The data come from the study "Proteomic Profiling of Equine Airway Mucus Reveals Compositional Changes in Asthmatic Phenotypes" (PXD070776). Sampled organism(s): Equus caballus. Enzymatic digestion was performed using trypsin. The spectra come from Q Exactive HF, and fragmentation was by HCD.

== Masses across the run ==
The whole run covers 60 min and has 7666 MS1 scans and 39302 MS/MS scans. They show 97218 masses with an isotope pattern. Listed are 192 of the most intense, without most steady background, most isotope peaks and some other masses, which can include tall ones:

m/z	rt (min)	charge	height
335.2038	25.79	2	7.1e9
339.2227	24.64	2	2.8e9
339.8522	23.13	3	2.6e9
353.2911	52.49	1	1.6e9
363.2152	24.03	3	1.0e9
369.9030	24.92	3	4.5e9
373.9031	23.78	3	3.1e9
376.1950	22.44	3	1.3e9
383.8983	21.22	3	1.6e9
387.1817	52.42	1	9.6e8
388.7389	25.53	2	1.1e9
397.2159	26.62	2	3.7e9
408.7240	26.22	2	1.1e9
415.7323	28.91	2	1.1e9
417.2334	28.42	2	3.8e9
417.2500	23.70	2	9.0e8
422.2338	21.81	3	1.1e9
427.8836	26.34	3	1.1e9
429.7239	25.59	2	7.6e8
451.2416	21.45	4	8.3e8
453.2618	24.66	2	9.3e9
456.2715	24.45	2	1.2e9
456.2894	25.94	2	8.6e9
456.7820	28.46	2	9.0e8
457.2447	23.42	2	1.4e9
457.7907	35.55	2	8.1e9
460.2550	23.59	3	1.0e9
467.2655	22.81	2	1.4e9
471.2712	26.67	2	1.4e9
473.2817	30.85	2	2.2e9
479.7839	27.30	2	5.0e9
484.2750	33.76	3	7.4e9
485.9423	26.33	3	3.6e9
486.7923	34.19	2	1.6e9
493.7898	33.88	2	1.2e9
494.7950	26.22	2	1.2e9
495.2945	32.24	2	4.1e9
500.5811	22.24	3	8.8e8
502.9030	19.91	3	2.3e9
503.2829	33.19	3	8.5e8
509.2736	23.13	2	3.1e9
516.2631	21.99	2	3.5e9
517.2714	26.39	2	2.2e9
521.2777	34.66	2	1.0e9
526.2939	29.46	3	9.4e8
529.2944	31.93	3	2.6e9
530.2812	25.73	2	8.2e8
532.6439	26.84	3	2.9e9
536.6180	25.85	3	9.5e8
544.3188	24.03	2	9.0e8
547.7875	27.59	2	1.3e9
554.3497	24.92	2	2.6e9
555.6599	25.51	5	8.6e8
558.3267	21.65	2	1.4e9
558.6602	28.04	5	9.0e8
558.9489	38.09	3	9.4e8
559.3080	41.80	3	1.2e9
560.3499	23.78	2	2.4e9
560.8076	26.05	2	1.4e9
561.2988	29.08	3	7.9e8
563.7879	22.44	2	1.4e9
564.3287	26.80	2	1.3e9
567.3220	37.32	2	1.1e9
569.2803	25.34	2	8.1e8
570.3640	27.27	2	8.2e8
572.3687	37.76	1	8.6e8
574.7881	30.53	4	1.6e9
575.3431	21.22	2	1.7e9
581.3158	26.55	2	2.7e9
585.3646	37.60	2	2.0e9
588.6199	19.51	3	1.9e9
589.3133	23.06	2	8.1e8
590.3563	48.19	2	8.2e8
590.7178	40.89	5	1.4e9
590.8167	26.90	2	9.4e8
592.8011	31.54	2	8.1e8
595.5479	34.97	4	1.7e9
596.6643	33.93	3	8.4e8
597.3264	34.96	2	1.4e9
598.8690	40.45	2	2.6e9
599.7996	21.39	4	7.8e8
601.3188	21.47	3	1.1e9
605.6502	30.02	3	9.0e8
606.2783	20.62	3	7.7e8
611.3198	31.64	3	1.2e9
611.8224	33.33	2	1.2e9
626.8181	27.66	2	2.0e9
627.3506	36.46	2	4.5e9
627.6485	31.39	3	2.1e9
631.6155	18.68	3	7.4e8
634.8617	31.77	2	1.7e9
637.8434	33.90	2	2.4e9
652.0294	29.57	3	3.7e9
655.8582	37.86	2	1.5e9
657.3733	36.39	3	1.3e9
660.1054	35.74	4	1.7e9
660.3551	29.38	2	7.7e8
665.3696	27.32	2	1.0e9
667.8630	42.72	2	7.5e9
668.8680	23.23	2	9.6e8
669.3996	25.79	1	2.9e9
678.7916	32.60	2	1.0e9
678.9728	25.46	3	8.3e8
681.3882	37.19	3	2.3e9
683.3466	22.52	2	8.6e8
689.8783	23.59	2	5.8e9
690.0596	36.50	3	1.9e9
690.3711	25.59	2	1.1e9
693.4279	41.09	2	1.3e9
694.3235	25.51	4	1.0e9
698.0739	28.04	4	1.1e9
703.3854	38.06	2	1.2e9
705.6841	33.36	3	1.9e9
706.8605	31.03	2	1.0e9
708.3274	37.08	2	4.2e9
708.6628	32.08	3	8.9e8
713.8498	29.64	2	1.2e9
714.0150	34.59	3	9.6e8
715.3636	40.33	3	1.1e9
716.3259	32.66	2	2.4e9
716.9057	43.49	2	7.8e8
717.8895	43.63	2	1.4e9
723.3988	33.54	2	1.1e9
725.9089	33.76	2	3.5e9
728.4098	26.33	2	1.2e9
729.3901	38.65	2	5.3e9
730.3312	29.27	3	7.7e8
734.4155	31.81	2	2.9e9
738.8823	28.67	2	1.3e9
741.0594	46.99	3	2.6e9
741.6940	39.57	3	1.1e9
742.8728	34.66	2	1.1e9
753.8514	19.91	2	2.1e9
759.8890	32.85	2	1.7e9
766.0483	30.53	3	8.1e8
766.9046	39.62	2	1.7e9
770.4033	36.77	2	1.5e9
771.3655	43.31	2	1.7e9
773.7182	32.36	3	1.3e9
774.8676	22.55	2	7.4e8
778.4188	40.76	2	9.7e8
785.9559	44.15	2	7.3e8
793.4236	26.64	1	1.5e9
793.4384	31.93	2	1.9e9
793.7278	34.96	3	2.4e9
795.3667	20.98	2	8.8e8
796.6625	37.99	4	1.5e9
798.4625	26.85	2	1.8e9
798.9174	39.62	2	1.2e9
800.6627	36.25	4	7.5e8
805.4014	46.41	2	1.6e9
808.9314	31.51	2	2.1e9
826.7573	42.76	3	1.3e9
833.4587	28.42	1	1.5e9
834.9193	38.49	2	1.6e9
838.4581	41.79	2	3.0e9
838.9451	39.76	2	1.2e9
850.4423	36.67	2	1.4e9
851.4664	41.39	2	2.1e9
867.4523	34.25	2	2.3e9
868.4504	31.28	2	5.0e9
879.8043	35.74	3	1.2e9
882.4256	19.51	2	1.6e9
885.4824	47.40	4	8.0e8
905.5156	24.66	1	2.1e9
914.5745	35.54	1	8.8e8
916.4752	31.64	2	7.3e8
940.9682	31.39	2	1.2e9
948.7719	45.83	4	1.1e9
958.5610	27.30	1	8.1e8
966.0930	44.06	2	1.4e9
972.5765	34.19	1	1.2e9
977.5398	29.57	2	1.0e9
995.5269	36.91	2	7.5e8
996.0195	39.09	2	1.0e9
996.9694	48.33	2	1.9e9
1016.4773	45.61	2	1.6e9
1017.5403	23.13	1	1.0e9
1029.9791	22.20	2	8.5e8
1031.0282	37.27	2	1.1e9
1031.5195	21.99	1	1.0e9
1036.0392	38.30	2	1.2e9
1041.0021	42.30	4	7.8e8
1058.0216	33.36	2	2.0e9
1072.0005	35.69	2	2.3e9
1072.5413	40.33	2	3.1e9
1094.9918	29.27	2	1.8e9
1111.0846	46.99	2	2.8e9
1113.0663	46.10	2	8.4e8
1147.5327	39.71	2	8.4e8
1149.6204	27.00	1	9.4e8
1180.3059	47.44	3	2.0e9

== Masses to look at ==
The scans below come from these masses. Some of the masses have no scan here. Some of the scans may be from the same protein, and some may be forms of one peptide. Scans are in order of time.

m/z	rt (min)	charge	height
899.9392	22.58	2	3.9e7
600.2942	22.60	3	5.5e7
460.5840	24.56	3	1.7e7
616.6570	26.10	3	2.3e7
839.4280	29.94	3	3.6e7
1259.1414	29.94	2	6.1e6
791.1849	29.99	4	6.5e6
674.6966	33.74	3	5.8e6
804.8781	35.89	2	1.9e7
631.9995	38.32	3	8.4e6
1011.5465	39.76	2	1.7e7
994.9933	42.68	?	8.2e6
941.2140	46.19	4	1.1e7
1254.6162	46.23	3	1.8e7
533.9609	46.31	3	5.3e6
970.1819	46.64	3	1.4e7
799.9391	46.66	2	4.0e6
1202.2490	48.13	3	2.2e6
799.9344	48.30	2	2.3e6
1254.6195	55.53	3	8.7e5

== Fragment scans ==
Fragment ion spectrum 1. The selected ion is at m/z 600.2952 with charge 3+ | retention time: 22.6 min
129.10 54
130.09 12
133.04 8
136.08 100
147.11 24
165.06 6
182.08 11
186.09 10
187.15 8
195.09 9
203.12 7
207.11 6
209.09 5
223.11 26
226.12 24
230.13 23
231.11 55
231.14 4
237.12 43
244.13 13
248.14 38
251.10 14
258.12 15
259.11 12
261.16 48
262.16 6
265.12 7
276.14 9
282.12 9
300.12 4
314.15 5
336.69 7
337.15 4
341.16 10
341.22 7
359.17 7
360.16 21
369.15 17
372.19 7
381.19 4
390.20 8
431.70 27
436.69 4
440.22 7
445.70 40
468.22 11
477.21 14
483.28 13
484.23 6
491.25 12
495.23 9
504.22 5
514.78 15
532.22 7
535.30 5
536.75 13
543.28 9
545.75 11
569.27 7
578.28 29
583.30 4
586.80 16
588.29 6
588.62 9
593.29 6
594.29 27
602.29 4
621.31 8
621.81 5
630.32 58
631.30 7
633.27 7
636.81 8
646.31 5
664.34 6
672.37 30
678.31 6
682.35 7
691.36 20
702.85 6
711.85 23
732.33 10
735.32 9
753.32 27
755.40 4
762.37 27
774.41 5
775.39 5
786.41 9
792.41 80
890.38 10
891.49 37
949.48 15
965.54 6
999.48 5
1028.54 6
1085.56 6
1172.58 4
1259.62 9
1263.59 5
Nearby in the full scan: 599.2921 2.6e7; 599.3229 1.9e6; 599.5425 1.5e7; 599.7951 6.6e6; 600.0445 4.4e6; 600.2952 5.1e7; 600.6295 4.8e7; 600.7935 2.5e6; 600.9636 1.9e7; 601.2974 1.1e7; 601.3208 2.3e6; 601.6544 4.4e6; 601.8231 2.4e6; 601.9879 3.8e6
Candidate: QFTYSSGHVTLSTENK 99%
From: Complement C5 (C5, A0A9L0RMF3)
Ions assigned:
129.10  y1-H2O
130.09  y1-NH3
136.08  immonium Y
147.11  y1
195.09  int. GH
223.11  int. YS-CO
237.12  y4-H2O^2
244.13  y2-NH3
248.14  a2
251.10  int. YS
258.12  b2-H2O
259.11  b2-NH3
261.16  y2
265.12  int. TY
276.14  b2
282.12  int. SGH
359.17  b3-H2O
360.16  b3-NH3
369.15  int. SSGH
372.19  y3-H2O
381.19  int. SGHV
390.20  y3
445.70  b8-H2O^2
491.25  y4
495.23  b9-H2O^2
514.78  y9^2
543.28  y10^2
545.75  b10-H2O^2
578.28  y5
586.80  y11^2
594.29  parent-H2O^3
602.29  b11-H2O^2
621.31  y12-H2O^2
621.81  y12-NH3^2
630.32  y12^2
646.31  b12-NH3^2
691.36  y6
702.85  y13-H2O^2
711.85  y13^2
753.32  b7-H2O
762.37  y14^2
774.41  y7-H2O
775.39  y7-NH3
792.41  y7
890.38  b8-H2O
891.49  y8
1028.54  y9
1085.56  y10
1172.58  y11
1259.62  y12

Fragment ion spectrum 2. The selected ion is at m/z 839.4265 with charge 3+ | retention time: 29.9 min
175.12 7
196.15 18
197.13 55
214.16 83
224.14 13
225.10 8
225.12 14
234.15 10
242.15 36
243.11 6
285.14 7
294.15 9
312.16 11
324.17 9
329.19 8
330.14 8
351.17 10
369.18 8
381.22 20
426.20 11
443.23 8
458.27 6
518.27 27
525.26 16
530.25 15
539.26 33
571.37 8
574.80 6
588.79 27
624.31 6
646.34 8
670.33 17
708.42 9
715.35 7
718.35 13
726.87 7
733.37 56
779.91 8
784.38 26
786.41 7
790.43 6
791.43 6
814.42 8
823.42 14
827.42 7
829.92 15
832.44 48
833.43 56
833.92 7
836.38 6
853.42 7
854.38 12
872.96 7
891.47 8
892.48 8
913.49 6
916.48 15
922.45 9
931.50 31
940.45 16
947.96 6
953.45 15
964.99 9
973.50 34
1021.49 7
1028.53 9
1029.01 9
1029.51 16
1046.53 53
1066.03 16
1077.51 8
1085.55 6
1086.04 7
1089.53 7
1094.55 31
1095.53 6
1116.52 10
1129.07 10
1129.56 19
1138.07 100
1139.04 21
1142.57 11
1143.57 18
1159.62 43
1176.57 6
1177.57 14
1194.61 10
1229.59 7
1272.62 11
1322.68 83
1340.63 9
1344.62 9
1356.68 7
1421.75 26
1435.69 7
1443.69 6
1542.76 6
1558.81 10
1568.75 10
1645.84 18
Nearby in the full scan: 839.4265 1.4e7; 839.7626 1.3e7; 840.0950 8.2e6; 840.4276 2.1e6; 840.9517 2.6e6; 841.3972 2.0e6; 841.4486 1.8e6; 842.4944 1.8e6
Candidate: QLSGGQNSVSHVYLDVVSQHFSK 99%
From: Complement C5 (C5, A0A9L0RMF3)
Ions assigned:
214.16  a2
224.14  b2-H2O
225.10  int. SH
225.12  b2-NH3
234.15  y2
242.15  b2
243.11  int. QN
285.14  int. HF
312.16  b3-NH3
324.17  int. VSH
329.19  b3
330.14  int. QNS
369.18  b4-NH3
381.22  y3
426.20  b5-NH3
443.23  b5
518.27  y4
539.26  b11-H2O^2
588.79  b12-H2O^2
646.34  y5
670.33  b13-H2O^2
715.35  y6-H2O
726.87  b14-H2O^2
733.37  y6
779.91  y13^2
784.38  b15-H2O^2
823.42  y14^2
832.44  y7
833.43  parent-H2O^3
833.92  b16-H2O^2
853.42  b9-H2O
872.96  y15^2
913.49  y8-H2O
916.48  y16^2
931.50  y8
940.45  b10-H2O
964.99  y17-NH3^2
973.50  y17^2
1028.53  y9-H2O
1029.01  y18-NH3^2
1029.51  y9-NH3
1046.53  y9
1066.03  y19^2
1077.51  b11-H2O
1085.55  y20-H2O^2
1086.04  y20-NH3^2
1094.55  y20^2
1095.53  b11
1129.07  y21-H2O^2
1129.56  y21-NH3^2
1138.07  y21^2
1159.62  y10
1176.57  b12-H2O
1177.57  b12-NH3
1322.68  y11
1340.63  b13-NH3
1421.75  y12
1558.81  y13
1568.75  b15-NH3
1645.84  y14

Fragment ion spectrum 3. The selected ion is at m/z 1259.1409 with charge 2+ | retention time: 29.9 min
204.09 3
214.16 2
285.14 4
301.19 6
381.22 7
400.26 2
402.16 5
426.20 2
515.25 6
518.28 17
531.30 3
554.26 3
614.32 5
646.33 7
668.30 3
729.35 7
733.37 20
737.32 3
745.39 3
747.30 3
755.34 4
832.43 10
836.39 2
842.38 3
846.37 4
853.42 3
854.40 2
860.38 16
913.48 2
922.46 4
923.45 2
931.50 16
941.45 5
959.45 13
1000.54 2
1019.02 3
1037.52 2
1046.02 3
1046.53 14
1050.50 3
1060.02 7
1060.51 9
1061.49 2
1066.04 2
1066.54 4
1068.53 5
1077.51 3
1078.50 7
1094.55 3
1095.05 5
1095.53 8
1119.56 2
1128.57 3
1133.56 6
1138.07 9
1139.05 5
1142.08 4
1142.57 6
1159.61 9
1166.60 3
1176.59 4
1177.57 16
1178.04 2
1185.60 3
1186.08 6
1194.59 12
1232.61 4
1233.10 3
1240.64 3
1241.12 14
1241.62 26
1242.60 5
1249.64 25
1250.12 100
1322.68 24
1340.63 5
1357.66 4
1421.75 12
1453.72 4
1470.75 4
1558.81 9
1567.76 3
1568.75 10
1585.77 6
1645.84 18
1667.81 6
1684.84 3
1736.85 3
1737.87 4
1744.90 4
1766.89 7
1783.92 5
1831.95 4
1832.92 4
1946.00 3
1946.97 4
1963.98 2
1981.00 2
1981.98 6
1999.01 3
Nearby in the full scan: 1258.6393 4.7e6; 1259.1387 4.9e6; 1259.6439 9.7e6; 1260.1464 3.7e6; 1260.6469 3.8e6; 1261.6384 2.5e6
Candidate: QLSGGQNSVSHVYLDVVSQHFSK as its M+1 isotope 99%
From: Complement C5 (C5, A0A9L0RMF3)
Ions assigned:
214.16  a2
285.14  int. HF
301.19  a3
381.22  y3
426.20  b5-NH3
518.28  y4
554.26  b6-NH3
646.33  y5
668.30  b7-NH3
733.37  y6
755.34  b8-NH3
832.43  y7
853.42  b9-H2O
854.40  b9-NH3
913.48  y8-H2O
931.50  y8
941.45  b10-NH3
1037.52  y18^2
1046.53  y9
1060.02  b20-NH3^2
1066.04  y19^2
1066.54  y19^2+i
1068.53  b20^2
1077.51  b11-H2O
1078.50  b11-NH3
1094.55  y20^2
1095.05  y20^2+i
1095.53  b11
1133.56  b21-NH3^2
1138.07  y21^2
1142.08  b21^2
1159.61  y10
1166.60  a12
1176.59  b12-H2O
1177.57  b12-NH3
1185.60  y22-H2O^2
1186.08  y22-NH3^2
1194.59  b12
1249.64  parent-H2O^2
1250.12  parent-NH3^2
1322.68  y11
1340.63  b13-NH3
1357.66  b13
1421.75  y12
1453.72  b14-NH3
1470.75  b14
1558.81  y13
1567.76  b15-H2O
1568.75  b15-NH3
1585.77  b15
1645.84  y14
1667.81  b16-NH3
1684.84  b16
1744.90  y15
1766.89  b17-NH3
1783.92  b17
1831.95  y16
1946.00  y17
1981.00  b19-H2O
1981.98  b19-NH3
1999.01  b19

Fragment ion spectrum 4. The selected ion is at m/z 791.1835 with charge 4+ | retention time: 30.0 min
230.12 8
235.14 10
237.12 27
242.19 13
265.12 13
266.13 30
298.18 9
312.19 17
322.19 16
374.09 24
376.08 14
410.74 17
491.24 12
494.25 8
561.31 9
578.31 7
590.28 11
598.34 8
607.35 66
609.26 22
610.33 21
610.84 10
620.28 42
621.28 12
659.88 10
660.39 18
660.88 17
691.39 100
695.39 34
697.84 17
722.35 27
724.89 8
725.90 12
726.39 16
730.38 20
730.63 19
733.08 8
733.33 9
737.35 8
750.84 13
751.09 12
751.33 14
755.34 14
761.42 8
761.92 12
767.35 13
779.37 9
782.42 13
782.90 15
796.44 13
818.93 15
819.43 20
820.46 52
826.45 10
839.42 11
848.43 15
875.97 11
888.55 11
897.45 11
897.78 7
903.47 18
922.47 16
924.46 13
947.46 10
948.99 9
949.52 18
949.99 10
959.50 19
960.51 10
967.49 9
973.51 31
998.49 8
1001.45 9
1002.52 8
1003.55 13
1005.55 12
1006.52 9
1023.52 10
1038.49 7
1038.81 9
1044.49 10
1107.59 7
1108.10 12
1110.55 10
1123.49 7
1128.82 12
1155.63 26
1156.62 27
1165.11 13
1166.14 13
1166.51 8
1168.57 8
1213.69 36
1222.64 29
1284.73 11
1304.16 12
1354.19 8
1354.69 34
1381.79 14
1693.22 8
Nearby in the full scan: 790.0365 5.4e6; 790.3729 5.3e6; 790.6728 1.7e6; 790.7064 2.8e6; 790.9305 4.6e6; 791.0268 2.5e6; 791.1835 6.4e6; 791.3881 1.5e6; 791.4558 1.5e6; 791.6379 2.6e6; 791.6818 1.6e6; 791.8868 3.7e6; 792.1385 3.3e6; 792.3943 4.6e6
Candidate: KIPITYDNGFLFIHTDKPVYTPHQSVK as its M+3 isotope 75%; KIPITYDN[Deamidated]GFLFIHTDKPVYTPHQSVK as its M+2 isotope 15%
A deamidated peptide is hard to tell from a heavier isotope of the unmodified one.
From: Complement C5 (C5, A0A9L0RMF3)
Ions assigned for the first candidate:
242.19  b2
578.31  y10^2
598.34  y5
695.39  y6
761.92  b13^2
796.44  y7
818.93  y14^2
819.43  y14^2+i
948.99  y16^2
959.50  y8
1002.52  b9
1005.55  y17^2
1107.59  y19^2
1108.10  y19^2+i
1155.63  y10
1156.62  y10+i
1354.19  y23^2
1354.69  y23^2+i

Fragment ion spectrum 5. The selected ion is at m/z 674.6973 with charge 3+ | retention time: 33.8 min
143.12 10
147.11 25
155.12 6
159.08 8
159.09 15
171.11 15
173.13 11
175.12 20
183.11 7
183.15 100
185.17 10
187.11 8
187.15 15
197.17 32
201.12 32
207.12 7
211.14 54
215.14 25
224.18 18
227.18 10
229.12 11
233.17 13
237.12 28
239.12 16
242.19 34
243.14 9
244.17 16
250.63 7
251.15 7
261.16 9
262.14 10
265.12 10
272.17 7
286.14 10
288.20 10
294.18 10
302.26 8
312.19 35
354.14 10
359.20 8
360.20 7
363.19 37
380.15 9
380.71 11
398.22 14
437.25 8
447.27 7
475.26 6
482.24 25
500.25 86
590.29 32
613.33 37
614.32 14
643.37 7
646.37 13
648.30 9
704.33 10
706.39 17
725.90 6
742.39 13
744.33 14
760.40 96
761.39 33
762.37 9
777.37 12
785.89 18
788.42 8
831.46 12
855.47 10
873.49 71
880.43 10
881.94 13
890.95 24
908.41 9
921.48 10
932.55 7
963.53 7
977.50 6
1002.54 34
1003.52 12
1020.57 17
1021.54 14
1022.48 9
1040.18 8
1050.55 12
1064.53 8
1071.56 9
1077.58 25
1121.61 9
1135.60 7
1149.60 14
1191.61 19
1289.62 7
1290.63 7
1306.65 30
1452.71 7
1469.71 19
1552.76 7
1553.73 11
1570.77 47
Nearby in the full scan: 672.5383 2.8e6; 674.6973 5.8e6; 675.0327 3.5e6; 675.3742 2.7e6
Candidate: KIPITYDNGFLFIHTDK 99%
From: Complement C5 (C5, A0A9L0RMF3)
Ions assigned:
147.11  y1
183.15  int. IP-CO
187.15  int. IT-CO
211.14  int. IP
215.14  int. IT
224.18  b2-H2O
233.17  int. FL-CO
237.12  int. TY-CO
239.12  int. HT
242.19  b2
250.63  y4^2
251.15  int. IH
261.16  int. FL
262.14  y2
265.12  int. TY
294.18  int. PIT-H2O
312.19  int. PIT
354.14  int. HTD
363.19  y3
380.15  int. TYD
380.71  y6^2
398.22  int. FIH
437.25  y7^2
475.26  int. PITY
482.24  y4-H2O
500.25  y4
590.29  int. PITYD
613.33  y5
704.33  int. PITYDN
742.39  y6-H2O
760.40  y6
777.37  y13-NH3^2
785.89  y13^2
831.46  b7
855.47  y7-H2O
873.49  y7
881.94  y15-H2O^2
890.95  y15^2
1002.54  b9
1003.52  y8-NH3
1020.57  y8
1077.58  y9
1121.61  a10
1149.60  b10
1191.61  y10
1289.62  y11-NH3
1290.63  y11-NH3+i
1306.65  y11
1469.71  y12
1552.76  y13-H2O
1553.73  y13-NH3
1570.77  y13

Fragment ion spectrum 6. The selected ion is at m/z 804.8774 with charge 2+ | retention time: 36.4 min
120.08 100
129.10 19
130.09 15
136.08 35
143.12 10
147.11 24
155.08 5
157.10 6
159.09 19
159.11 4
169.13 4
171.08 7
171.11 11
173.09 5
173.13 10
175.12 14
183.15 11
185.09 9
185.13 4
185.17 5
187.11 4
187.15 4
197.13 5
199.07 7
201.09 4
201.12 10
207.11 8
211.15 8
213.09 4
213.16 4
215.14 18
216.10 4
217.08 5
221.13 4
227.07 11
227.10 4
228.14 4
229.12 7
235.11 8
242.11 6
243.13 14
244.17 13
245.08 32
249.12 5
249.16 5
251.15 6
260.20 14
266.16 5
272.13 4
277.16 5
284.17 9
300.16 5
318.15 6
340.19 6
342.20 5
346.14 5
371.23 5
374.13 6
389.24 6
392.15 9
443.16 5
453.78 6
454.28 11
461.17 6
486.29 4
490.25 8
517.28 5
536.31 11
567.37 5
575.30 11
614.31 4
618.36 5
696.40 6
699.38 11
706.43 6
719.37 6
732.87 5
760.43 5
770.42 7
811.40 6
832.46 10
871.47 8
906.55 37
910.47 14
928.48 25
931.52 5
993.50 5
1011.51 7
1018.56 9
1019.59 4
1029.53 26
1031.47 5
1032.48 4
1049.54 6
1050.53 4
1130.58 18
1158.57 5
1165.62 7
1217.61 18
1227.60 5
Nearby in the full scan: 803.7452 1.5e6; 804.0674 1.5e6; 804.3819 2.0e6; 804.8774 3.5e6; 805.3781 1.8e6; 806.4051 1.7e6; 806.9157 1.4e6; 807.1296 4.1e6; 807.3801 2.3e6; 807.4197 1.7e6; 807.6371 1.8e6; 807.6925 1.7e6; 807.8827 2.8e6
Candidate: EDFSTTGTAYFEIK 99%
From: Complement C5 (C5, A0A9L0RMF3)
Ions assigned:
120.08  immonium F
129.10  y1-H2O
130.09  y1-NH3
136.08  immonium Y
147.11  y1
155.08  int. TA-H2O
173.09  int. TA
207.11  int. FS-CO
215.14  int. EI-CO
217.08  a2
227.07  b2-H2O
235.11  int. FS
243.13  int. EI
245.08  b2
260.20  y2
371.23  y3-H2O
374.13  b3-H2O
389.24  y3
392.15  b3
461.17  b4-H2O
536.31  y4
699.38  y5
770.42  y6
871.47  y7
910.47  y8-H2O
928.48  y8
1011.51  y9-H2O
1029.53  y9
1130.58  y10
1217.61  y11

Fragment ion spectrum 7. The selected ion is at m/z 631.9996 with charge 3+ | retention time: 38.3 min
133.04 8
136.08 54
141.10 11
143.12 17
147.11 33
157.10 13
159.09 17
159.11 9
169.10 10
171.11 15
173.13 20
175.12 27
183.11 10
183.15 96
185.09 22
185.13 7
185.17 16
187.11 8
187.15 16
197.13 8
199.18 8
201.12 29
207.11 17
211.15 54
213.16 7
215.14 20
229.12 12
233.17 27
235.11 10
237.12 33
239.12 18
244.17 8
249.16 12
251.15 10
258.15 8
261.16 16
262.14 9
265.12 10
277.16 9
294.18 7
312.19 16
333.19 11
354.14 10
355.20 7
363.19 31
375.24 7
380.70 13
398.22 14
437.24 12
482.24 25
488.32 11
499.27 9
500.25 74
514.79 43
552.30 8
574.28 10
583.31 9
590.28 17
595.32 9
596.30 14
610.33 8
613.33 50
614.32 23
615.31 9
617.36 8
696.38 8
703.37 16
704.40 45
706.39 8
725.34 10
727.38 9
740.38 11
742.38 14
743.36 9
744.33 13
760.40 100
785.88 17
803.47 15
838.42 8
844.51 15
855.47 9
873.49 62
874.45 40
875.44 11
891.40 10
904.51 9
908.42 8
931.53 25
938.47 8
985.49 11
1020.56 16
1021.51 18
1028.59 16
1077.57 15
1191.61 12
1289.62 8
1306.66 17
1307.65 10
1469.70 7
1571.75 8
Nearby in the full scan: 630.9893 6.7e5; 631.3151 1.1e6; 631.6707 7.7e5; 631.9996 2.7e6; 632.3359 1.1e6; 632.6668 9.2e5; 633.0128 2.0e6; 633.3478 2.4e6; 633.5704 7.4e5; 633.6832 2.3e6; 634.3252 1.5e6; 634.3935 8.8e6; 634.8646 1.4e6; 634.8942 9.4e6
Relative to scan 5, this peptide measures about 128.09 Da lighter. The peaks in common include that scan's y7, y7^2, y8, y9, y10, y11, y12 and y13^2. Moved by the same mass: that scan's b7 to 703.37 (b6 here), b10 to 1021.51 (b9 here).
Candidate: IPITYDNGFLFIHTDK 99%
From: Complement C5 (C5, A0A9L0RMF3)
Ions assigned:
136.08  immonium Y
147.11  y1
183.15  a2
187.15  int. IT-CO
197.13  int. IT-H2O
211.15  b2
215.14  int. IT
233.17  int. FL-CO
237.12  int. TY-CO
239.12  int. HT
251.15  int. IH
261.16  int. FL
262.14  y2
265.12  int. TY
294.18  int. PIT-H2O
312.19  int. PIT
354.14  int. HTD
363.19  y3
380.70  y6^2
398.22  int. FIH
437.24  y7^2
482.24  y4-H2O
499.27  int. FIHT
500.25  y4
590.28  int. PITYD
595.32  y5-H2O
613.33  y5
703.37  b6
742.38  y6-H2O
760.40  y6
785.88  y13^2
855.47  y7-H2O
873.49  y7
874.45  b15^2
1020.56  y8
1021.51  b9
1077.57  y9
1191.61  y10
1289.62  y11-NH3
1306.66  y11
1469.70  y12

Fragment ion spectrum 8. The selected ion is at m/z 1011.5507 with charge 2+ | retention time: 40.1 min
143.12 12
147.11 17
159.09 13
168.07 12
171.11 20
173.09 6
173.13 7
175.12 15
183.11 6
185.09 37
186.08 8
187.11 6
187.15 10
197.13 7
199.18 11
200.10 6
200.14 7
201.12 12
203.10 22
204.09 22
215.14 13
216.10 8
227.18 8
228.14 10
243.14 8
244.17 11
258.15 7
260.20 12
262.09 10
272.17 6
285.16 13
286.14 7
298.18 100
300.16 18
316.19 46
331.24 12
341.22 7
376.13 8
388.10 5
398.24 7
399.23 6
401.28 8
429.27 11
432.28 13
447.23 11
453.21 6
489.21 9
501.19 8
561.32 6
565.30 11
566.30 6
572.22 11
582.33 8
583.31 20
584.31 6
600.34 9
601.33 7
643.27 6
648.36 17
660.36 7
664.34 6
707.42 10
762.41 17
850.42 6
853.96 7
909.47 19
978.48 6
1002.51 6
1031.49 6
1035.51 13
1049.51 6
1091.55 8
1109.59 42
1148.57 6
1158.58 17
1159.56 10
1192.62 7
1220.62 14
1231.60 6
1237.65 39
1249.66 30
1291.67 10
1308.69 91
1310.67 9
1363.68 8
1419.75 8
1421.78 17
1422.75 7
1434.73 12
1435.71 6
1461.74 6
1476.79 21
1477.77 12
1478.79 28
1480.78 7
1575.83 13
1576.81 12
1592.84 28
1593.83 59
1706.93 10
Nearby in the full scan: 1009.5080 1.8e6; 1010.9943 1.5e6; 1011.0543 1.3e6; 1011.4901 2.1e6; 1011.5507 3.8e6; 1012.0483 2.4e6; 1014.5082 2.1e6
Candidate: TTLIN[Deamidated]GIAQVTFNSETAIK 50%; TTLINGIAQVTFNSETAIK as its M+1 isotope 45%
A deamidated peptide is hard to tell from a heavier isotope of the unmodified one.
From: Complement C5 (C5, A0A9L0RMF3)
Ions assigned for the first candidate:
143.12  int. GI-CO
147.11  y1
171.11  int. GI
173.09  int. TA
173.13  int. VT-CO
183.11  int. VT-H2O
185.09  b2-H2O
187.15  int. TL-CO
197.13  int. TL-H2O
199.18  int. LI-CO
200.10  int. AQ
200.14  int. QV-CO
201.12  int. VT
203.10  b2
215.14  int. TL
227.18  int. LI
228.14  int. QV
260.20  y2
286.14  int. IN[Deamidated]G
298.18  b3-H2O
316.19  b3
331.24  y3
399.23  int. LIN[Deamidated]G
401.28  a4
429.27  b4
432.28  y4
561.32  y5
583.31  b6-H2O
601.33  b6
648.36  y6
762.41  y7
853.96  y16^2
909.47  y8
1109.59  y10
1220.62  y11-NH3
1237.65  y11
1291.67  y12-NH3
1308.69  y12
1421.78  y13
1478.79  y14
1576.81  y15-NH3
1593.83  y15
1706.93  y16

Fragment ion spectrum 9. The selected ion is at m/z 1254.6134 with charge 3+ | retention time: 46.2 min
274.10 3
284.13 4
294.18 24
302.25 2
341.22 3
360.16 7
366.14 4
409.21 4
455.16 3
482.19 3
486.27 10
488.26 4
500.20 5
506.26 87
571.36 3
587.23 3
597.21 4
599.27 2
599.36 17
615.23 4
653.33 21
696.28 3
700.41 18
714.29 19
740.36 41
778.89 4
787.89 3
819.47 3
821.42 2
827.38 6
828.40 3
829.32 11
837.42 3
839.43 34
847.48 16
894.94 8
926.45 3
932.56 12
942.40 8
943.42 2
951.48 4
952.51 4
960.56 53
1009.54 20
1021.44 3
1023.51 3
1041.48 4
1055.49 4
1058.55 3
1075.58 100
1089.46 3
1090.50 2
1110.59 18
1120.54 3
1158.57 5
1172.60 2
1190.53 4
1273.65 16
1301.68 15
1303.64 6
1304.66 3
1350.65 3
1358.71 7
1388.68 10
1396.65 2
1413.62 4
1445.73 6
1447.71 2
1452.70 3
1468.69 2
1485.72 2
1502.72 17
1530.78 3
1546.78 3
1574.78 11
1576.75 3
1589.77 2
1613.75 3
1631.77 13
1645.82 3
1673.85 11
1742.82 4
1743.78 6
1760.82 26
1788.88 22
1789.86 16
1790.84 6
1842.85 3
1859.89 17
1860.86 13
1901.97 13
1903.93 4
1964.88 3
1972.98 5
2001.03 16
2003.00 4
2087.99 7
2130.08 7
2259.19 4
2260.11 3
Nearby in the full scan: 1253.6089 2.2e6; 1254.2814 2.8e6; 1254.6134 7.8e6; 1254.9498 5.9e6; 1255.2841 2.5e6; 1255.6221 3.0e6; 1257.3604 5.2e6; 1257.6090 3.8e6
Candidate: RETVLTFIDPEGSEVDIVEENDYTGIVSFPDFK as its M+1 isotope 99%
From: Complement C5 (C5, A0A9L0RMF3)
Ions assigned:
284.13  int. PEG
294.18  y2
360.16  int. FPD
409.21  y3
486.27  b4
488.26  y4-H2O
500.20  int. PEGSE
506.26  y4
571.36  a5
599.27  int. PEGSEV
599.36  b5
653.33  y5
700.41  b6
740.36  y6
778.89  b14-H2O^2
787.89  b14^2
819.47  a7
821.42  y7-H2O
837.42  b15^2
839.43  y7
847.48  b7
894.94  b16^2
932.56  a8
951.48  b17^2
952.51  y8
960.56  b8
1009.54  y9
1058.55  b9-NH3
1075.58  b9
1110.59  y10
1158.57  y20^2
1273.65  y11
1301.68  b11
1358.71  b12
1388.68  y12
1396.65  b25-NH3^2
1445.73  b13
1452.70  b26-H2O^2
1502.72  y13
1546.78  a14
1574.78  b14
1613.75  y14-H2O
1631.77  y14
1673.85  b15
1742.82  y15-H2O
1743.78  y15-NH3
1760.82  y15
1788.88  b16
1842.85  y16-NH3
1859.89  y16
1901.97  b17
1972.98  y17
2001.03  b18
2087.99  y18
2130.08  b19

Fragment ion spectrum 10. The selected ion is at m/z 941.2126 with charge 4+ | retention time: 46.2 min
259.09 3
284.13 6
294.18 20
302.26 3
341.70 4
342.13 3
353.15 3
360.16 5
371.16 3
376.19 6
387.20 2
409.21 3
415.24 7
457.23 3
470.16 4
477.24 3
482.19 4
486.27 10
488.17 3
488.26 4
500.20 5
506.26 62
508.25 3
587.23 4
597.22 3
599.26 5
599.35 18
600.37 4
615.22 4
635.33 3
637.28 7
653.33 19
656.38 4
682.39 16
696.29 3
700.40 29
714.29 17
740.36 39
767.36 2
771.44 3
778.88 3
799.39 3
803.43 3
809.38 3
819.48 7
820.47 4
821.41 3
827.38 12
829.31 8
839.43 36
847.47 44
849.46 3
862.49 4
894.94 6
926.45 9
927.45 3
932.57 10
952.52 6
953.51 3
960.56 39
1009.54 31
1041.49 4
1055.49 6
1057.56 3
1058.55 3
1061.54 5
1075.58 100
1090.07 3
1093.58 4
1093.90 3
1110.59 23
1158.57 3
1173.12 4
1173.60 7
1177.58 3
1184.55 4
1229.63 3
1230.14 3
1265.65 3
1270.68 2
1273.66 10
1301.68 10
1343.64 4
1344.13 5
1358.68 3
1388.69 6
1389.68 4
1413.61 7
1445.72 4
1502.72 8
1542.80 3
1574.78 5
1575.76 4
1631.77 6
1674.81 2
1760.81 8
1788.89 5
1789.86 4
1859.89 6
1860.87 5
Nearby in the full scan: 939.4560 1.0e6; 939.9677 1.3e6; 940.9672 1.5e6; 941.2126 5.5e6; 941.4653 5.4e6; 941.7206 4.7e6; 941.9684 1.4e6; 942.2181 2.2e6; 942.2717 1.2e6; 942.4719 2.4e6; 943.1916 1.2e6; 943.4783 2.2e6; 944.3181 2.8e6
Candidate: RETVLTFIDPEGSEVDIVEENDYTGIVSFPDFK as its M+1 isotope 99%
From: Complement C5 (C5, A0A9L0RMF3)
Ions assigned:
259.09  int. EE
284.13  int. PEG
294.18  y2
341.70  b6-H2O^2
342.13  int. DPE
360.16  int. FPD
371.16  int. PEGS
376.19  int. FID
387.20  b3
409.21  y3
415.24  b7-H2O^2
457.23  int. EVDI
477.24  int. TFID
486.27  b4
500.20  int. PEGSE
506.26  y4
599.35  b5
635.33  y5-H2O
653.33  y5
682.39  b6-H2O
700.40  b6
740.36  y6
778.88  b14-H2O^2
819.48  a7
821.41  y7-H2O
839.43  y7
847.47  b7
894.94  b16^2
932.57  a8
952.52  y8
960.56  b8
1009.54  y9
1058.55  b9-NH3
1075.58  b9
1110.59  y10
1158.57  y20^2
1273.66  y11
1301.68  b11
1343.64  y24^2
1358.68  b12
1388.69  y12
1445.72  b13
1502.72  y13
1574.78  b14
1631.77  y14
1760.81  y15
1788.89  b16
1859.89  y16

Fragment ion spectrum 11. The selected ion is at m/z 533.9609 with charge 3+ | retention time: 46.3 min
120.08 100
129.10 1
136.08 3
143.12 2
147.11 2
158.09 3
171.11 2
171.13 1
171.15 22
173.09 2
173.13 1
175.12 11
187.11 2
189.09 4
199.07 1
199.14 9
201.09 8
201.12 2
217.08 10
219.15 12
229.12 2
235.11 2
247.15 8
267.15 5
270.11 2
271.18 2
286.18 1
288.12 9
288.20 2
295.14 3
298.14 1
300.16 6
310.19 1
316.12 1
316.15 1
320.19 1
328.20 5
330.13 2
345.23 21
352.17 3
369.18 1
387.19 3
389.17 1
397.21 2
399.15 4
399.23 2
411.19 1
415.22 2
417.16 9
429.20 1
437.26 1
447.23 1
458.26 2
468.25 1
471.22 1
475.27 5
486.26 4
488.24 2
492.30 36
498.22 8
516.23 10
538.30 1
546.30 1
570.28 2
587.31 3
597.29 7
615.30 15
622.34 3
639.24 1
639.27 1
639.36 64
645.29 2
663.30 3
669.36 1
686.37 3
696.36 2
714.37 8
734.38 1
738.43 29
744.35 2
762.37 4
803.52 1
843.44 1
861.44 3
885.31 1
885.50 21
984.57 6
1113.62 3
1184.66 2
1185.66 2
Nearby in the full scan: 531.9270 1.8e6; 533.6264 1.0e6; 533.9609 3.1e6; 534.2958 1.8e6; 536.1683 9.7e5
Candidate: VVSEAEVFVFFGIR as its M+1 isotope 99%
From: Complement C5 (C5, A0A9L0RMF3)
Ions assigned:
120.08  immonium F
143.12  int. GI-CO
158.09  y1-NH3
171.11  int. GI
171.15  a2
173.09  int. EA-CO
175.12  y1
187.11  int. VS
189.09  int. SE-CO
199.07  int. SE-H2O
199.14  b2
201.09  int. EA
201.12  int. EV-CO
217.08  int. SE
219.15  int. VF-CO
229.12  int. EV
247.15  int. VF
267.15  int. FF-CO
270.11  int. SEA-H2O
271.18  y2-NH3
286.18  b3
288.12  int. SEA
288.20  y2
295.14  int. FF
298.14  int. VSE-H2O
300.16  int. AEV
316.15  int. VSE
320.19  y5^2
328.20  y3-NH3
330.13  int. EAE
345.23  y3
352.17  int. FFG
387.19  int. VSEA
397.21  b4-H2O
415.22  b4
417.16  int. SEAE
429.20  int. EAEV
447.23  int. AEVF
468.25  b5-H2O
475.27  y4-NH3
486.26  b5
492.30  y4
587.31  a6
597.29  b6-H2O
615.30  b6
622.34  y5-NH3
639.36  y5
686.37  a7
696.36  b7-H2O
714.37  b7
738.43  y6
861.44  b8
885.50  y7
984.57  y8
1113.62  y9

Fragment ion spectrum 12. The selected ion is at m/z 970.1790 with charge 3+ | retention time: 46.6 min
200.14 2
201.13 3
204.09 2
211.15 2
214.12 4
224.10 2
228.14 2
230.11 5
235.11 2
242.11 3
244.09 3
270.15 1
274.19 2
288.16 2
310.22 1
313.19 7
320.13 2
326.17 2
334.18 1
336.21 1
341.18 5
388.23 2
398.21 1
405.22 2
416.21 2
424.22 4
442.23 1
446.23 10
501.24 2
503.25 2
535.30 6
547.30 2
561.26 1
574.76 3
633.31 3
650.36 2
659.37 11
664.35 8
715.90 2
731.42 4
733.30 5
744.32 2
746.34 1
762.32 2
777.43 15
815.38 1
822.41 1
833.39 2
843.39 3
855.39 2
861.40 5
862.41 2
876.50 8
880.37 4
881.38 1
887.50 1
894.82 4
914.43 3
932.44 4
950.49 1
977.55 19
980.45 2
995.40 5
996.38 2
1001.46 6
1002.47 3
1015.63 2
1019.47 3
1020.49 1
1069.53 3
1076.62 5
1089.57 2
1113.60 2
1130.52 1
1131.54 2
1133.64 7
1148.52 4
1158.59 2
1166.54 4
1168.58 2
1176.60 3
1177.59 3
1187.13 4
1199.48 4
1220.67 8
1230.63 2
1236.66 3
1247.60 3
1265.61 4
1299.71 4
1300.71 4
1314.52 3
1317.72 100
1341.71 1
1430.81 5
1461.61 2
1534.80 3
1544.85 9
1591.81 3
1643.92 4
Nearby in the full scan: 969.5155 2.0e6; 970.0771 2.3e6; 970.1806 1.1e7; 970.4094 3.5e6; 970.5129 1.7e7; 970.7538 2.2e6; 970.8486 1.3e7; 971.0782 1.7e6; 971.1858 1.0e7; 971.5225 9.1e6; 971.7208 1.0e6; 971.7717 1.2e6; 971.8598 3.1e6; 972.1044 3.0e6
Candidate: SVTQSSDGVASFVVNLPSGVTVLEFNVR 99%
From: Complement C5 (C5, A0A9L0RMF3)
Ions assigned:
200.14  int. NL-CO
201.13  int. VT
211.15  int. LP
214.12  int. VN
224.10  int. PSG-H2O
228.14  int. NL
230.11  int. TQ
235.11  int. SF
242.11  int. PSG
270.15  b3-H2O
274.19  y2
288.16  b3
313.19  int. VVN
334.18  int. SFV
341.18  int. PSGV
388.23  y3
398.21  b4-H2O
405.22  int. VASF
416.21  b4
442.23  int. PSGVT
503.25  b5
535.30  y4
650.36  y12-H2O^2
659.37  y12^2
664.35  y5
715.90  y13^2
744.32  b8-H2O
777.43  y6
843.39  b9-H2O
861.40  b9
876.50  y7
914.43  b10-H2O
932.44  b10
977.55  y8
1001.46  b11-H2O
1019.47  b11
1076.62  y9
1133.64  y10
1148.52  b12-H2O
1166.54  b12
1220.67  y11
1247.60  b13-H2O
1265.61  b13
1299.71  y12-H2O
1300.71  y12-H2O+i
1317.72  y12
1430.81  y13
1544.85  y14
1591.81  b16
1643.92  y15

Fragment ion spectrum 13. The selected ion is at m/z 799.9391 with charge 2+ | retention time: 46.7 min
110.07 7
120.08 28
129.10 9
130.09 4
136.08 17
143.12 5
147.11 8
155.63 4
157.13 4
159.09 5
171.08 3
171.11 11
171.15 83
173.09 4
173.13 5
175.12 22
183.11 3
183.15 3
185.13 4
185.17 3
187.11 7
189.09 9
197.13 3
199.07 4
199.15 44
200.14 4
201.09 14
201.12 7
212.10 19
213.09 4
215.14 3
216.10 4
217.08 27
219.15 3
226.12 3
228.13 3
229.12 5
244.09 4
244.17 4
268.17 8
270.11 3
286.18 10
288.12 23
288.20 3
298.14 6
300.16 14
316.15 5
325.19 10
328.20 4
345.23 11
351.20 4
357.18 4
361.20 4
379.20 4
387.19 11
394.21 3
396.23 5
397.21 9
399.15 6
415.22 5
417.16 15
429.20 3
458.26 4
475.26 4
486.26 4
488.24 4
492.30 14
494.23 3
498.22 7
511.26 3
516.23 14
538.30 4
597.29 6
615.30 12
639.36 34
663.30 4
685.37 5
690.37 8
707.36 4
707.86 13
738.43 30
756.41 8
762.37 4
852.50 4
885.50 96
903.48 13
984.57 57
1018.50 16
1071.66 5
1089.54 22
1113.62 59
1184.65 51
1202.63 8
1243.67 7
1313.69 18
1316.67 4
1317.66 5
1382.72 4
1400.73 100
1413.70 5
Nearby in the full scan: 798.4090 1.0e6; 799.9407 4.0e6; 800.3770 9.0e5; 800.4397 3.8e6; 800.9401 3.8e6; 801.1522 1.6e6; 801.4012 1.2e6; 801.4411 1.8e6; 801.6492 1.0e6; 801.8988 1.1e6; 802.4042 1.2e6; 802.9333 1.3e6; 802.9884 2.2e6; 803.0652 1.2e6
Candidate: VVSEAEVFVFFGIR 99%
From: Complement C5 (C5, A0A9L0RMF3)
Ions assigned:
120.08  immonium F
143.12  int. GI-CO
171.11  int. GI
171.15  a2
173.09  int. EA-CO
175.12  y1
187.11  int. VS
189.09  int. SE-CO
199.07  int. SE-H2O
199.15  b2
201.09  int. EA
201.12  int. EV-CO
217.08  int. SE
229.12  int. EV
268.17  b3-H2O
270.11  int. SEA-H2O
286.18  b3
288.12  int. SEA
288.20  y2
298.14  int. VSE-H2O
300.16  int. AEV
316.15  int. VSE
328.20  y3-NH3
345.23  y3
387.19  int. VSEA
397.21  b4-H2O
415.22  b4
417.16  int. SEAE
429.20  int. EAEV
458.26  a5
475.26  int. EVFV
486.26  b5
492.30  y4
597.29  b6-H2O
615.30  b6
639.36  y5
738.43  y6
885.50  y7
984.57  y8
1113.62  y9
1184.65  y10
1313.69  y11
1382.72  y12-H2O
1400.73  y12

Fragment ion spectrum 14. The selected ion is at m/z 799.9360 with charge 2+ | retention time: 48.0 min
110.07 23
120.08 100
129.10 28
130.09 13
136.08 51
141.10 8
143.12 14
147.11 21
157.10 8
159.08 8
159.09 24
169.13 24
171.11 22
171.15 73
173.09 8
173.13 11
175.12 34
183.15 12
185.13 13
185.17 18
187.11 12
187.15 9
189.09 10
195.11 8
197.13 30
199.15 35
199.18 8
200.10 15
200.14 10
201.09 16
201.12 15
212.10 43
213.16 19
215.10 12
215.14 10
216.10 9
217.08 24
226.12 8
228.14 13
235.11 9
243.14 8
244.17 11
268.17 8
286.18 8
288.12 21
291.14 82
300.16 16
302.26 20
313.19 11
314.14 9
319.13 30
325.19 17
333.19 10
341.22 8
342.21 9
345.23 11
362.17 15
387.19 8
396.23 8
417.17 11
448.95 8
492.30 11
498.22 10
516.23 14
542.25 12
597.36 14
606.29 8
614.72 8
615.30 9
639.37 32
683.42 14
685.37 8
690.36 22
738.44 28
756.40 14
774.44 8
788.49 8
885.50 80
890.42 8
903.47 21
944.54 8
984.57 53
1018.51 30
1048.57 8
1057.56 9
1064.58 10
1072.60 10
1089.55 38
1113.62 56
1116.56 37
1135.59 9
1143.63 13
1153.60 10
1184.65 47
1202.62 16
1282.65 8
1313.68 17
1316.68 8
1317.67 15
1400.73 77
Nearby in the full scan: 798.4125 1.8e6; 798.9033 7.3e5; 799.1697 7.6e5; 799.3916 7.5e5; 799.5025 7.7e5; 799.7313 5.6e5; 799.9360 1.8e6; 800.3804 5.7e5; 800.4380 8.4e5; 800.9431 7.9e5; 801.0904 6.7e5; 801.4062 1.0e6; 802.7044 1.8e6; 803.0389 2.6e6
The same precursor as scan 13. The peaks in common include scan 13's y4, y5, y6, y7, y8, y9, y10 and y12.
Candidate: VVSEAEVFVFFGIR 99%
From: Complement C5 (C5, A0A9L0RMF3)
Ions assigned:
120.08  immonium F
171.15  a2
175.12  y1
199.15  b2
268.17  b3-H2O
286.18  b3
288.12  int. SEA
300.16  int. AEV
345.23  y3
387.19  int. VSEA
417.17  int. SEAE
492.30  y4
615.30  b6
639.37  y5
738.44  y6
885.50  y7
984.57  y8
1113.62  y9
1184.65  y10
1400.73  y12

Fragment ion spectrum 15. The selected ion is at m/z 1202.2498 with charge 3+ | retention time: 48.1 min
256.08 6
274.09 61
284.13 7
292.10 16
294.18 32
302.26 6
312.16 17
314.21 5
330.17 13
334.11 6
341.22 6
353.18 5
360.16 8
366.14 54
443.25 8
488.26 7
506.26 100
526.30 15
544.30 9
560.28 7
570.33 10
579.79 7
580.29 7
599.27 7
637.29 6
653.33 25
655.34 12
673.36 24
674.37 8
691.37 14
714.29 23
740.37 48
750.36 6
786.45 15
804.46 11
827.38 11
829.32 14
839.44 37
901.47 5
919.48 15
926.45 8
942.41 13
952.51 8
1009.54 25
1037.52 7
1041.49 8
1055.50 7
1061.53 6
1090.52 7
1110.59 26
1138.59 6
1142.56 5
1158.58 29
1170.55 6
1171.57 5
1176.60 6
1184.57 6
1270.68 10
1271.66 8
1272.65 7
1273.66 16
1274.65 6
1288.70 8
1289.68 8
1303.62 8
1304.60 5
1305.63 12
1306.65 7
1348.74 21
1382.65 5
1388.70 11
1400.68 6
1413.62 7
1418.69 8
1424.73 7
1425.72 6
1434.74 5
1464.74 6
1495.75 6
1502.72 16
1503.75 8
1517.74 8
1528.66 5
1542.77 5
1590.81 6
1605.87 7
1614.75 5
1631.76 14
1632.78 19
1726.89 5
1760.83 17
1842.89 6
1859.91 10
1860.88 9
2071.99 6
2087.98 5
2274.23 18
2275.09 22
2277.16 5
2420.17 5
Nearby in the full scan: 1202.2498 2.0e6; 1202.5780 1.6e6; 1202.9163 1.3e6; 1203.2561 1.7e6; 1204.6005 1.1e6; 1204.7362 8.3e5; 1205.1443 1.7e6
Candidate: ETVLTFIDPEGSEVDIVEENDYTGIVSFPDFK 99%
From: Complement C5 (C5, A0A9L0RMF3)
Ions assigned:
284.13  int. PEG
294.18  y2
312.16  b3-H2O
314.21  int. TVL
330.17  b3
360.16  int. FPD
443.25  b4
488.26  y4-H2O
506.26  y4
526.30  b5-H2O
544.30  b5
599.27  int. PEGSEV
653.33  y5
673.36  b6-H2O
691.37  b6
740.37  y6
786.45  b7-H2O
804.46  b7
839.44  y7
901.47  b8-H2O
919.48  b8
952.51  y8
1009.54  y9
1110.59  y10
1273.66  y11
1388.70  y12
1400.68  b13-H2O
1418.69  b13
1502.72  y13
1517.74  b14
1614.75  b15-H2O
1631.76  y14
1632.78  b15
1760.83  y15
2087.98  y18

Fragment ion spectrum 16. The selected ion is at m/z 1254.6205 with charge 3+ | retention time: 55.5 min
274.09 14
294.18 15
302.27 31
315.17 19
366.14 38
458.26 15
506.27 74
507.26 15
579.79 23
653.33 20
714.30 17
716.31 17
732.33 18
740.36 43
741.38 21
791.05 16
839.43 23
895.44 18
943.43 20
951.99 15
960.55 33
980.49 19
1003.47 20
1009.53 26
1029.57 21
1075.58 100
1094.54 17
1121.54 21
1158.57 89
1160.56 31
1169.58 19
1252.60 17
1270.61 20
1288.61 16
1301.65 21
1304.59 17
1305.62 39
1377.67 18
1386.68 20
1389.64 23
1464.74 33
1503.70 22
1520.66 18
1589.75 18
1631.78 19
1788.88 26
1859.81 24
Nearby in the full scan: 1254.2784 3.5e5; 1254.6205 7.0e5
Candidate: RETVLTFIDPEGSEVDIVEENDYTGIVSFPDFK as its M+1 isotope 85%
From: Complement C5 (C5, A0A9L0RMF3)
Ions assigned:
294.18  y2
506.27  y4
653.33  y5
740.36  y6
839.43  y7
960.55  b8
1009.53  y9
1075.58  b9
1121.54  b20-NH3^2
1158.57  y20^2
1631.78  y14
1788.88  b16

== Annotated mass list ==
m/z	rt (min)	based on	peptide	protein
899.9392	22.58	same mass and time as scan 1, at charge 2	QFTYSSGHVTLSTENK	Complement C5 (A0A9L0RMF3)
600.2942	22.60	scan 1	QFTYSSGHVTLSTENK	Complement C5 (A0A9L0RMF3)
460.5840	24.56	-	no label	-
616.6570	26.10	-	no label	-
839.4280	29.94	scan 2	QLSGGQNSVSHVYLDVVSQHFSK	Complement C5 (A0A9L0RMF3)
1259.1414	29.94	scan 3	QLSGGQNSVSHVYLDVVSQHFSK as its M+1 isotope	Complement C5 (A0A9L0RMF3)
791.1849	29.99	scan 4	KIPITYDNGFLFIHTDKPVYTPHQSVK as its M+3 isotope (uncertain)	Complement C5 (A0A9L0RMF3)
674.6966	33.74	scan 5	KIPITYDNGFLFIHTDK	Complement C5 (A0A9L0RMF3)
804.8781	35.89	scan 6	EDFSTTGTAYFEIK	Complement C5 (A0A9L0RMF3)
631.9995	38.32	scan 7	IPITYDNGFLFIHTDK	Complement C5 (A0A9L0RMF3)
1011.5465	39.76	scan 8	TTLIN[Deamidated]GIAQVTFNSETAIK (uncertain)	Complement C5 (A0A9L0RMF3)
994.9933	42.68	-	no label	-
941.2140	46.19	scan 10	RETVLTFIDPEGSEVDIVEENDYTGIVSFPDFK as its M+1 isotope	Complement C5 (A0A9L0RMF3)
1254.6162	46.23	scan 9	RETVLTFIDPEGSEVDIVEENDYTGIVSFPDFK as its M+1 isotope	Complement C5 (A0A9L0RMF3)
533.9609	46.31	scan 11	VVSEAEVFVFFGIR as its M+1 isotope	Complement C5 (A0A9L0RMF3)
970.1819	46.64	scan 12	SVTQSSDGVASFVVNLPSGVTVLEFNVR	Complement C5 (A0A9L0RMF3)
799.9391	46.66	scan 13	VVSEAEVFVFFGIR	Complement C5 (A0A9L0RMF3)
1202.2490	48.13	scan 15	ETVLTFIDPEGSEVDIVEENDYTGIVSFPDFK	Complement C5 (A0A9L0RMF3)
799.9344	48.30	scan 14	VVSEAEVFVFFGIR	Complement C5 (A0A9L0RMF3)
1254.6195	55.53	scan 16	RETVLTFIDPEGSEVDIVEENDYTGIVSFPDFK as its M+1 isotope	Complement C5 (A0A9L0RMF3)

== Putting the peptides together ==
- Scans 1, 2, 3, 4, 5, 6, 7, 8, 9, 10, 11, 12, 13, 14, 15 and 16: 11 peptides of Complement C5 (C5, A0A9L0RMF3). These scans cover residues 63-78, 91-113, 116-142, 157-189, 207-220, 259-272, 290-308 and 409-436 of its 1679 residues.